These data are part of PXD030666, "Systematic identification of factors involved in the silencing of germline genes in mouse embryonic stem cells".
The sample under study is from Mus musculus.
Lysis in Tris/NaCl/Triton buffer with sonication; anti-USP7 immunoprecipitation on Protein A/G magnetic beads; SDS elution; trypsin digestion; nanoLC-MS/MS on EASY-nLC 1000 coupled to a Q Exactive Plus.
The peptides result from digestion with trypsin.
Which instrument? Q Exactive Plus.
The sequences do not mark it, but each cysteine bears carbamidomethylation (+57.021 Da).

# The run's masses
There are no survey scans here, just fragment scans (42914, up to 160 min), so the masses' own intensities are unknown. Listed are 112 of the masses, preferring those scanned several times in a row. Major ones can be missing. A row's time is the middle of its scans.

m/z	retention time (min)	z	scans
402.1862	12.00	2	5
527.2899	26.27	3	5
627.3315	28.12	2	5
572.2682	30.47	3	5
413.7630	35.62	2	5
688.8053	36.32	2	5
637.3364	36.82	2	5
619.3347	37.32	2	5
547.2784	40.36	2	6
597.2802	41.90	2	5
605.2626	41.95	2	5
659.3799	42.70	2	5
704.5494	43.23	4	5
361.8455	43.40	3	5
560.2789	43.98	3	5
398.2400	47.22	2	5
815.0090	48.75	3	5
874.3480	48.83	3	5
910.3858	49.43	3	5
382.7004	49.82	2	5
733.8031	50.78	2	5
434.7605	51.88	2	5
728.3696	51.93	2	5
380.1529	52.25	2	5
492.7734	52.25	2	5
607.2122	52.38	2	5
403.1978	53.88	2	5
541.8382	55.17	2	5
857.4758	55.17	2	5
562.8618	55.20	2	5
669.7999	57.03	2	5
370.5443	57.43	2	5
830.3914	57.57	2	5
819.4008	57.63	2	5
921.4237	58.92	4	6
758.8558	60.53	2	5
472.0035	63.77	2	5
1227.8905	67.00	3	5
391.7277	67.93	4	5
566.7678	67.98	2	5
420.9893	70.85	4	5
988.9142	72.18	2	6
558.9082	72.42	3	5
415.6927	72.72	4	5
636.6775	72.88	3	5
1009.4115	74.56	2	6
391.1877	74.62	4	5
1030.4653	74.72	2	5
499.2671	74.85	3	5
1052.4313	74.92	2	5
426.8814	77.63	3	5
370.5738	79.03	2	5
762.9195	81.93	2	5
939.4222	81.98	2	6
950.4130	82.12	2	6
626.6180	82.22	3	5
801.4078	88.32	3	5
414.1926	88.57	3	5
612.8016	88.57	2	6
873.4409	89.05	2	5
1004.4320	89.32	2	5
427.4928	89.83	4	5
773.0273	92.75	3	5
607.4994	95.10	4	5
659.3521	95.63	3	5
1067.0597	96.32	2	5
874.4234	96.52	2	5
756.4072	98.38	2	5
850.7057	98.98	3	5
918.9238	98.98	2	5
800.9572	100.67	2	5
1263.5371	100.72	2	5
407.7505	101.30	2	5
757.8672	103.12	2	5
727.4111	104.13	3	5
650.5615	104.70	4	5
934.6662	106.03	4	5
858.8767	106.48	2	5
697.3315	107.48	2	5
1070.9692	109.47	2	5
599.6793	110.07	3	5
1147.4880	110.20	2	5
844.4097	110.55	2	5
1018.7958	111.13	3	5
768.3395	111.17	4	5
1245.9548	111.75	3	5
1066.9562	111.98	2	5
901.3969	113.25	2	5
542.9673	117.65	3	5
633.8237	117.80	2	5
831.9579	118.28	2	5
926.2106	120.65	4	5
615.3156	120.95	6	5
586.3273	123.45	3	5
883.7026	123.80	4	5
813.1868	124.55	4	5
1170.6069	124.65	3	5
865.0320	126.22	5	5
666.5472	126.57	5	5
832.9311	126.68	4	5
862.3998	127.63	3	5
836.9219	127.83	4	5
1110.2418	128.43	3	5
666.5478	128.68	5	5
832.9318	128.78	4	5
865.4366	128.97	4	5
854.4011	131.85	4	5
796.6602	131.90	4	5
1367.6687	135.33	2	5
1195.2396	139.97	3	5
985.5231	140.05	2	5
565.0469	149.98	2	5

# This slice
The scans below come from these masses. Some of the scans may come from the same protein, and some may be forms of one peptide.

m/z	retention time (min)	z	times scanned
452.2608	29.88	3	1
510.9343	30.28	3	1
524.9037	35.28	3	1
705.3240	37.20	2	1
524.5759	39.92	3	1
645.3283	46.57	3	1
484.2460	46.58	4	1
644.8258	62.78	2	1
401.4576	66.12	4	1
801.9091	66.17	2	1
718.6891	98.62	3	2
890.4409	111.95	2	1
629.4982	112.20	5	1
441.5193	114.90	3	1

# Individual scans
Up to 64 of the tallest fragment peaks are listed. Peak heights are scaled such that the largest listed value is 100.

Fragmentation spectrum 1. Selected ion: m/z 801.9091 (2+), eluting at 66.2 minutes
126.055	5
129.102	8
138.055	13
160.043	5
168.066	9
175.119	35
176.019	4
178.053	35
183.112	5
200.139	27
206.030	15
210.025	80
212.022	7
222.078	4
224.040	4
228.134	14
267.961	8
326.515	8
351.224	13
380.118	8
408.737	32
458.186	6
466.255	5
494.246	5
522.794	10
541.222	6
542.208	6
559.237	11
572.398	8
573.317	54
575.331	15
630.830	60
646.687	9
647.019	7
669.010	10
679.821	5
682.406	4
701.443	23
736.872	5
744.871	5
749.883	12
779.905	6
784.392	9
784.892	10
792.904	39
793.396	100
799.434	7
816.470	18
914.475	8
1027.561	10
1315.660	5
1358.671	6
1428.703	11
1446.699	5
Peptide call: NLDDTIDDEKLRR, secure
From: Polyadenylate-binding protein (Pabpc4, Q6PHQ9)
What each peak is: y1 (175.12), a2 (200.14), b2 (228.13), y6²⁺ (408.74), b4 (458.19), y7²⁺ (466.26), y8²⁺ (522.79), b5-H2O (541.22), b5-NH3 (542.21), b5 (559.24), y4 (572.40), y9²⁺ (573.32), y10²⁺ (630.83), y5 (701.44), p-H2O²⁺ (792.90), p-NH3²⁺ (793.40), y6-NH3 (799.43), y6 (816.47), y7-NH3 (914.48), y8-NH3 (1027.56), y11-NH3 (1358.67), b12 (1428.70)

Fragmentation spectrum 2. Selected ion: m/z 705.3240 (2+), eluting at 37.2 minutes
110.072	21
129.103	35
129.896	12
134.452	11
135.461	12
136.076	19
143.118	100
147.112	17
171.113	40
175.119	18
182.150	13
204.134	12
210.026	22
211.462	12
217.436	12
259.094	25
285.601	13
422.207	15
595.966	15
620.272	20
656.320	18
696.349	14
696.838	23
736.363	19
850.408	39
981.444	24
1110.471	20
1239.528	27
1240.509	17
Peptide call: AVEEMNGKEMSGK, secure
From: Polyadenylate-binding protein (Pabpc4, Q6PHQ9)
What each peak is: y1-H2O (129.10), a2 (143.12), y1 (147.11), b2 (171.11), y2 (204.13), internal EE (259.09), y4 (422.21), y11²⁺ (620.27), y7 (736.36), y8 (850.41), y9 (981.44), y11 (1239.53)

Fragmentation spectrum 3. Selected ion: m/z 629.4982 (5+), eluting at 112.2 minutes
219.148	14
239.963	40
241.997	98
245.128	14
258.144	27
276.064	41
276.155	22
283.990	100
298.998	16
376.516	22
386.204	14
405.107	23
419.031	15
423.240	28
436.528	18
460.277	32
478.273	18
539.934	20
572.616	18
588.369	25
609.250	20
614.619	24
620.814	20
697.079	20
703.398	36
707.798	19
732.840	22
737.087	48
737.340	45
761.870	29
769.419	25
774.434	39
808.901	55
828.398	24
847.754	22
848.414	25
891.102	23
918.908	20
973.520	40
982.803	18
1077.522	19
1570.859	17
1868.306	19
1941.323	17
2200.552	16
Peptide call: VVCDEN(+0.98)GSKGYAFVHFETQEAADKAIEK, probable
From: Polyadenylate-binding protein (Pabpc4, Q6PHQ9)
What each peak is: y2-H2O (258.14), y2 (276.16), internal AADK (386.20), internal CDE (405.11), y8²⁺ (423.24), y4 (460.28), y15³⁺ (572.62), y5 (588.37), y6 (703.40), y7 (774.43), y14²⁺ (808.90), y23³⁺ (847.75), y19²⁺ (1077.52)

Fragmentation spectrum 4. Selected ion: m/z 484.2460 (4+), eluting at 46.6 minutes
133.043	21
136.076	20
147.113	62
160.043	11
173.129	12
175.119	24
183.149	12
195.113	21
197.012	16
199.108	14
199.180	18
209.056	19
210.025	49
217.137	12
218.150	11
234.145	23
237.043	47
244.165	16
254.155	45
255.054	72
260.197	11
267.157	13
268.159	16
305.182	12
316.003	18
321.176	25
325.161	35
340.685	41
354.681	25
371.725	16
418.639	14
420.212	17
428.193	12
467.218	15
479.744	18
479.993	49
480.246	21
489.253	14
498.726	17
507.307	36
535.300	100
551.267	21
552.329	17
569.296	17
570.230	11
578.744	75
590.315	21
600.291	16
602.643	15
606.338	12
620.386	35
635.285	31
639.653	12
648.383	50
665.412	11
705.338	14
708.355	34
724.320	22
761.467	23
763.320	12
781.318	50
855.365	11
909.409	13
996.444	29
Peptide call: QGRPIILCSKDDTESSK, secure
From: Glutamine--fructose-6-phosphate aminotransferase [isomerizing] 2 (Gfpt2, Q9Z2Z9)
What each peak is: Imm-C(cam) (133.04), y1 (147.11), y2 (234.15), y3 (321.18), b3-NH3 (325.16), p-H2O⁴⁺ (479.74), p-NH3⁴⁺ (479.99), p-NH3⁴⁺ isotope (480.25), y9²⁺ (498.73), b5-NH3 (535.30), y5 (551.27), b5 (552.33), y10-NH3²⁺ (570.23), y10²⁺ (578.74), y16³⁺ (602.64), y11²⁺ (635.29), b6-NH3 (648.38), b6 (665.41), b7-NH3 (761.47), y7-H2O (763.32), y7 (781.32), y8 (909.41), y9 (996.44)

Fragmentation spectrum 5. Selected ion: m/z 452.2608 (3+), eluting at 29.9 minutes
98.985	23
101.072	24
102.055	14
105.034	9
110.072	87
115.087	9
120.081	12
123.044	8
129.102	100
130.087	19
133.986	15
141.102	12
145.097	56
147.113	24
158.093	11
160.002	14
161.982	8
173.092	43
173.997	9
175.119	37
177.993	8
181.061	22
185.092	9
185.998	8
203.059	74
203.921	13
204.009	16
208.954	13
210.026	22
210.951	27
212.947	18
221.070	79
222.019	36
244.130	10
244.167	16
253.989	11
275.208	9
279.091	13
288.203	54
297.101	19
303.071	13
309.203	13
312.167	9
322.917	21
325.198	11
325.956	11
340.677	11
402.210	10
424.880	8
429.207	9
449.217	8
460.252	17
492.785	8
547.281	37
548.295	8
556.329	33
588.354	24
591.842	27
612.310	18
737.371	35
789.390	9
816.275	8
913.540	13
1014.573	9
Peptide call: TAAPTEGKNPLKK, probable
From: RNA-binding protein 15 (Rbm15, Q0VBL3)
What each peak is: Imm-E (102.06), y1-H2O (129.10), y1-NH3 (130.09), a2 (145.10), y1 (147.11), b2 (173.09), b3 (244.13), y2 (275.21), y10²⁺ (556.33), y11²⁺ (591.84), y8 (913.54)

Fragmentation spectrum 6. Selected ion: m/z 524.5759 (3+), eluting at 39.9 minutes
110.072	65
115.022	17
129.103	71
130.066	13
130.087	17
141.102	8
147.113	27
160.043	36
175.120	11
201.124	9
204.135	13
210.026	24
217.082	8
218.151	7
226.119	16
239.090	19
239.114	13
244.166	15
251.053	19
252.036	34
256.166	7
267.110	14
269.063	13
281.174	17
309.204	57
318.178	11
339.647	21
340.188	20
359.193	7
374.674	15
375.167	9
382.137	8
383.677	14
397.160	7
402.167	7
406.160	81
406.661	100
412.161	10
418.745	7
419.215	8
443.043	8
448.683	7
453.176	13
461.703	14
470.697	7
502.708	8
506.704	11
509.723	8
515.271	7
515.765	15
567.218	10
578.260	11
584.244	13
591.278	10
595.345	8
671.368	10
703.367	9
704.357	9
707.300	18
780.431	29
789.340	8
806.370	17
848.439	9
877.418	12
Peptide call: HEDANKAVEEMNGK, secure
From: Polyadenylate-binding protein (Pabpc4, Q6PHQ9)
What each peak is: Imm-H (110.07), y1-H2O (129.10), y1-NH3 (130.09), y1 (147.11), y2 (204.14), a2 (239.11), b2 (267.11), y3 (318.18), b6-NH3²⁺ (339.65), b7-H2O²⁺ (374.67), b7-NH3²⁺ (375.17), b3 (382.14), b7²⁺ (383.68), b4 (453.18), b5 (567.22), y5 (578.26), y6 (707.30), y7-NH3 (789.34), y7 (806.37), y8 (877.42)

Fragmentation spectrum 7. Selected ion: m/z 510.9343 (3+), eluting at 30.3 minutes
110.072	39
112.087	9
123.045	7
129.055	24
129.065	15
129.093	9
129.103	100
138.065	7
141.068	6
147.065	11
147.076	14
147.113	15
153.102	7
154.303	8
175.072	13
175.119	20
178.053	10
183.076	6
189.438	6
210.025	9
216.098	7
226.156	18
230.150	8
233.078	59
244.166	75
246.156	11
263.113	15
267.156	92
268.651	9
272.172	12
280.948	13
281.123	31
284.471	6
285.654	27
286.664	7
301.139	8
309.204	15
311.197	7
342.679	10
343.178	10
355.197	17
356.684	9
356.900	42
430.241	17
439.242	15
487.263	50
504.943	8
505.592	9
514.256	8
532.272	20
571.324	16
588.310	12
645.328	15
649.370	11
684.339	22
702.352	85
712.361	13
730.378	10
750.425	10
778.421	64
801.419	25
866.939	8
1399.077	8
Peptide call: SSTKQPTVGGTGSAPR, secure
From: AT-rich interactive domain-containing protein 2 (Arid2, E9Q7E2)
What each peak is: Imm-R-NH3 (112.09), a2 (147.08), b2 (175.07), y1 (175.12), internal GGT (216.10), y2 (272.17), y6-H2O²⁺ (285.65), internal PTVG (355.20), b7-H2O²⁺ (356.68), y4 (430.24), y5 (487.26), b5 (532.27), y6 (588.31), y7 (645.33), y8-H2O (684.34), y8 (702.35), b7-H2O (712.36), b7 (730.38), y9 (801.42)

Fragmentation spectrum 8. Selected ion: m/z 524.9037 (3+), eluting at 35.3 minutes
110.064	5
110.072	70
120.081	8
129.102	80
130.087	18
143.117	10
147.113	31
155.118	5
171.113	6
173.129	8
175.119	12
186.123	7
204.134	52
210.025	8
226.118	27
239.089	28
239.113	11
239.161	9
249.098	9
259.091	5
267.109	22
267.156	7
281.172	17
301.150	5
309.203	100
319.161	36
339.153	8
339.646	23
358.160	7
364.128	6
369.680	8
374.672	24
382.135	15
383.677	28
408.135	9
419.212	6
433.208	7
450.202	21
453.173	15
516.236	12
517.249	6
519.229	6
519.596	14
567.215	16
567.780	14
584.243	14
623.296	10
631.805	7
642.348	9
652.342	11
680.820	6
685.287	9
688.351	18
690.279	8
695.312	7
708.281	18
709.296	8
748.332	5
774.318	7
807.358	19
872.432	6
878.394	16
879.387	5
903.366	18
Compared with scan 6, this peptide measures about 0.98 Da heavier. The peaks in common include scan 6's b2, b3, b4, b5, b7²⁺, y1 and y2. Moved by the same mass: scan 6's y3 to 319.16, y6 to 708.28, y7 to 807.36, y8 to 878.39.
Peptide call: HEDANKAVEEMN(+0.98)GK, secure
From: Polyadenylate-binding protein (Pabpc4, Q6PHQ9)
What each peak is: Imm-H (110.07), y1-H2O (129.10), y1-NH3 (130.09), internal AV-CO (143.12), y1 (147.11), internal AV (171.11), y2-H2O (186.12), y2 (204.13), a2 (239.11), b2-H2O (249.10), internal EE (259.09), b2 (267.11), y3-H2O (301.15), y3 (319.16), b6-H2O²⁺ (339.15), b6-NH3²⁺ (339.65), internal VEE (358.16), b3-H2O (364.13), b7-H2O²⁺ (374.67), b3 (382.14), b7²⁺ (383.68), b8²⁺ (433.21), y4 (450.20), b4 (453.17), p-NH3³⁺ (519.23), b5 (567.22), b12²⁺ (685.29), y6-H2O (690.28), b6 (695.31), y6 (708.28), b7-H2O (748.33), y7 (807.36), y8 (878.39)

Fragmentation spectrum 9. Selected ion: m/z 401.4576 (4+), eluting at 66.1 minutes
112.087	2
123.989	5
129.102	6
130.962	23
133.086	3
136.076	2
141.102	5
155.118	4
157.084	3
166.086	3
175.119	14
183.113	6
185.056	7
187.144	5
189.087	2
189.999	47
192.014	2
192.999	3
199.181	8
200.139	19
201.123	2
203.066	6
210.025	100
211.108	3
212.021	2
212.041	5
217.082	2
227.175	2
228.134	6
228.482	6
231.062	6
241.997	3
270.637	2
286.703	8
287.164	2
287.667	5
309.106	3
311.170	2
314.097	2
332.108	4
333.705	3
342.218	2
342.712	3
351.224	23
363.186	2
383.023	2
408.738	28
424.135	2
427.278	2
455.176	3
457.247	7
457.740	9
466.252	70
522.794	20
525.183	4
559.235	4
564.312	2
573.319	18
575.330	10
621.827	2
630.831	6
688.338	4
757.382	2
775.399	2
The same neutral mass as scan 1, at another charge and at about the same time. Recurring here: scan 1's b2, b5, y1, y6²⁺, y7²⁺, y8²⁺, y9²⁺ and y10²⁺.
Peptide call: NLDDTIDDEKLRR, secure
From: Polyadenylate-binding protein (Pabpc4, Q6PHQ9)
What each peak is: Imm-R-NH3 (112.09), y1 (175.12), internal DT-CO (189.09), a2 (200.14), internal DD-CO (203.07), b2-NH3 (211.11), internal DT (217.08), b2 (228.13), internal DD (231.06), y4²⁺ (286.70), y7³⁺ (311.17), internal DDT-H2O (314.10), internal DDT (332.11), y5-H2O²⁺ (342.22), y5-NH3²⁺ (342.71), y5²⁺ (351.22), y6²⁺ (408.74), y3-NH3 (427.28), y7-H2O²⁺ (457.25), y7-NH3²⁺ (457.74), y7²⁺ (466.25), y8²⁺ (522.79), b5 (559.24), y9-H2O²⁺ (564.31), y9²⁺ (573.32), y10-H2O²⁺ (621.83), y10²⁺ (630.83), y11²⁺ (688.34)

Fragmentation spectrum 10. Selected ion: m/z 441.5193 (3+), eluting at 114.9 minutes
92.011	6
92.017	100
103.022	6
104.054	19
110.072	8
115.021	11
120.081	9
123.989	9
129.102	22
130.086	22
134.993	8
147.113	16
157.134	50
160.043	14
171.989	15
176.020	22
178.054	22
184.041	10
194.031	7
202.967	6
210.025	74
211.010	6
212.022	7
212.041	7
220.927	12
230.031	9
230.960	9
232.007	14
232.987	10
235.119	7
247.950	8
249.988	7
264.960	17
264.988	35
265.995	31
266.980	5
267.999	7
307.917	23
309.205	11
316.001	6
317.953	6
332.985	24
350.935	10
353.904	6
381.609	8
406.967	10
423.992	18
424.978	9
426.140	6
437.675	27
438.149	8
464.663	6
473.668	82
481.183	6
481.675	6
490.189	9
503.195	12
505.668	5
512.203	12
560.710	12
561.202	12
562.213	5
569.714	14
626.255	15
Peptide call: ALDTMNFDVMK with a calcium ion in place of two protons (+37.947 Da) (unlocalised), uncertain
From: Polyadenylate-binding protein (Pabpc4, Q6PHQ9), if the peptide is right
What each peak is: Imm-M (104.05), Imm-F (120.08), y1-H2O (129.10), y1-NH3 (130.09), y1 (147.11), a2 (157.13), y8-H2O²⁺ (503.20), y8²⁺ (512.20), y9-H2O²⁺ (560.71), y9-NH3²⁺ (561.20), y9²⁺ (569.71), y10²⁺ (626.26)

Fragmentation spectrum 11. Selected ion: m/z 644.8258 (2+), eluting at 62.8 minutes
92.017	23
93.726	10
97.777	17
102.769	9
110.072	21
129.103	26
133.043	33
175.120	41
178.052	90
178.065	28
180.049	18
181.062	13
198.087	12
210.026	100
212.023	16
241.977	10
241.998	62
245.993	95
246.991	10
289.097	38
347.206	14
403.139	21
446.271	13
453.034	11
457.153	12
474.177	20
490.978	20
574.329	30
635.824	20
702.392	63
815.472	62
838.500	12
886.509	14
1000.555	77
Peptide call: CQNALQQVTAR, secure
From: Glutamine--fructose-6-phosphate aminotransferase [isomerizing] 2 (Gfpt2, Q9Z2Z9)
What each peak is: a1 (133.04), y1 (175.12), b2 (289.10), y3 (347.21), b3 (403.14), y4 (446.27), b4-NH3 (457.15), b4 (474.18), y5 (574.33), p-H2O²⁺ (635.82), y6 (702.39), y7 (815.47), y8 (886.51), y9 (1000.56)

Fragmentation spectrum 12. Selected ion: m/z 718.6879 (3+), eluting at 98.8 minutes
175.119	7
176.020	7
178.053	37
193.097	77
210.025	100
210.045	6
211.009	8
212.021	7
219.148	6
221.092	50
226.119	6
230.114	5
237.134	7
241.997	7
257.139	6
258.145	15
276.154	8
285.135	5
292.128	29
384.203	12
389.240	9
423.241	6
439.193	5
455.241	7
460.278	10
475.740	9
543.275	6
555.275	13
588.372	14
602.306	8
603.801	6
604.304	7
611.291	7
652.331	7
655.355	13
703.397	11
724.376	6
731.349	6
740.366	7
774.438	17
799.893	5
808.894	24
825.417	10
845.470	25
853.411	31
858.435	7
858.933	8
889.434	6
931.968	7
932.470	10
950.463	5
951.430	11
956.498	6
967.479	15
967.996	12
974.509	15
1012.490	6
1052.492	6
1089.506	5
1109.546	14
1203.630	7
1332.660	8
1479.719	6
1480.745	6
Against scan 3, the neutral mass is about 989.41 Da lighter. Shared peaks include scan 3's y2, y4, y5, y6, y7, y8²⁺ and y14²⁺.
Peptide call: GYAFVHFETQEAADKAIEK, secure
From: Polyadenylate-binding protein (Pabpc4, Q6PHQ9)
What each peak is: a2 (193.10), b2 (221.09), internal TQ (230.11), internal VH (237.13), internal HF-CO (257.14), y2-H2O (258.15), y2 (276.15), internal HF (285.14), b3 (292.13), internal FVH (384.20), y3 (389.24), y8²⁺ (423.24), b4 (439.19), internal AFVH (455.24), y4 (460.28), y10-NH3²⁺ (543.28), y5 (588.37), y11²⁺ (602.31), y6 (703.40), y13²⁺ (740.37), y7 (774.44), y14-H2O²⁺ (799.89), y14²⁺ (808.89), y8 (845.47), y15²⁺ (858.44), y15²⁺ isotope (858.93), y16²⁺ (931.97), y16²⁺ isotope (932.47), b8 (951.43), y9-H2O (956.50), y17²⁺ (967.48), y9 (974.51), b9 (1052.49), y11 (1203.63), y12 (1332.66), y13 (1479.72)
Likely also present: GGRPNEIEPPPPEMPPWQK/3 at m/z 719.36, with b6 (611.29), y5 (655.36), b7 (724.38), b8 (853.41), b9 (950.46), y8 (1012.49), y9 (1109.55)

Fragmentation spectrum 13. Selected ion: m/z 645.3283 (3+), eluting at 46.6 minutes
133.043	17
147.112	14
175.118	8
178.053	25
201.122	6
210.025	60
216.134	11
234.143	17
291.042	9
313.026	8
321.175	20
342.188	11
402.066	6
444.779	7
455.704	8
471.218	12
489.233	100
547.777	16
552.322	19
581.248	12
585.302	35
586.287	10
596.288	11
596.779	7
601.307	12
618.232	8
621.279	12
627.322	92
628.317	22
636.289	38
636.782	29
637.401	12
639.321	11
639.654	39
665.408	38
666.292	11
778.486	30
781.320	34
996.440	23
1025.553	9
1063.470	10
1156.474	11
Same neutral mass as scan 4, at another charge and at about the same time. Recurring here: that scan's b5, b6, y1, y2, y3, y7 and y9.
Peptide call: QGRPIILCSKDDTESSK, secure
From: Glutamine--fructose-6-phosphate aminotransferase [isomerizing] 2 (Gfpt2, Q9Z2Z9)
What each peak is: Imm-C(cam) (133.04), y1 (147.11), y2-H2O (216.13), y2 (234.14), y3 (321.18), b3 (342.19), b5 (552.32), p-H2O³⁺ (639.32), p-NH3³⁺ (639.65), b6 (665.41), y6 (666.29), b7 (778.49), y7 (781.32), y9 (996.44), b9 (1025.55), y10 (1156.47)

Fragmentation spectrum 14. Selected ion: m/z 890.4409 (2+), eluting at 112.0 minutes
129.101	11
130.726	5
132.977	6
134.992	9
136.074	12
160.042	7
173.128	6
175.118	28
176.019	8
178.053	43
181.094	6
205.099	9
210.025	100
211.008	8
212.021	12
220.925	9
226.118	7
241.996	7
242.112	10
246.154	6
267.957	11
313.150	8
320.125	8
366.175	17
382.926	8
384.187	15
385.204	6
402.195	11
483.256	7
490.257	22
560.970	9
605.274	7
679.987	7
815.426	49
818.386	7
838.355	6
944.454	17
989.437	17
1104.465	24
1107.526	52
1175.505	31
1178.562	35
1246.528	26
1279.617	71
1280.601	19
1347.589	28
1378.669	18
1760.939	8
Peptide call: AATSAVTAYEPLDSLDR, secure
From: RNA-binding protein 15 (Rbm15, Q0VBL3)
What each peak is: Imm-Y (136.07), y1 (175.12), b3-H2O (226.12), b4-H2O (313.15), b5-H2O (384.19), b5 (402.20), b6-H2O (483.26), y4 (490.26), y5 (605.27), y7 (815.43), b9-H2O (818.39), y8 (944.45), y9 (1107.53), y10 (1178.56), y11 (1279.62), y12 (1378.67)

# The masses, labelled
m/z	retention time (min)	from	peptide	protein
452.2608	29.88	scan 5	TAAPTEGKNPLKK	Rbm15
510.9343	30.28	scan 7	SSTKQPTVGGTGSAPR	Arid2
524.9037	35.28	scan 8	HEDANKAVEEMN(+0.98)GK	Pabpc4
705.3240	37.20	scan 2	AVEEMNGKEMSGK	Pabpc4
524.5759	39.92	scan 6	HEDANKAVEEMNGK	Pabpc4
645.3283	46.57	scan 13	QGRPIILCSKDDTESSK	Gfpt2
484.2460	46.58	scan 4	QGRPIILCSKDDTESSK	Gfpt2
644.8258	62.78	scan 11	CQNALQQVTAR	Gfpt2
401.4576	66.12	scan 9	NLDDTIDDEKLRR	Pabpc4
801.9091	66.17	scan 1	NLDDTIDDEKLRR	Pabpc4
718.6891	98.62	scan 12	GYAFVHFETQEAADKAIEK	Pabpc4
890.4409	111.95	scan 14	AATSAVTAYEPLDSLDR	Rbm15
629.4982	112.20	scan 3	VVCDEN(+0.98)GSKGYAFVHFETQEAADKAIEK	Pabpc4
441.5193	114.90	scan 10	ALDTMNFDVMK with a calcium ion in place of two protons (+37.947 Da) (unlocalised) (only a guess)	Pabpc4, if the peptide is right

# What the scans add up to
- Scans 1, 2, 3, 6, 8, 9 and 12: 5 peptides of Polyadenylate-binding protein (Pabpc4, Q6PHQ9). These scans cover residues 130-157, 241-259 and 300-312 of its 660 residues. Scan 10 may belong here too.
- Scans 4, 11 and 13: 2 peptides of Glutamine--fructose-6-phosphate aminotransferase [isomerizing] 2 (Gfpt2, Q9Z2Z9). These scans cover residues 603-630 of its 682 residues.
- Scans 5 and 14: 2 peptides of RNA-binding protein 15 (Rbm15, Q0VBL3). These scans cover residues 599-615 and 734-746 of its 962 residues.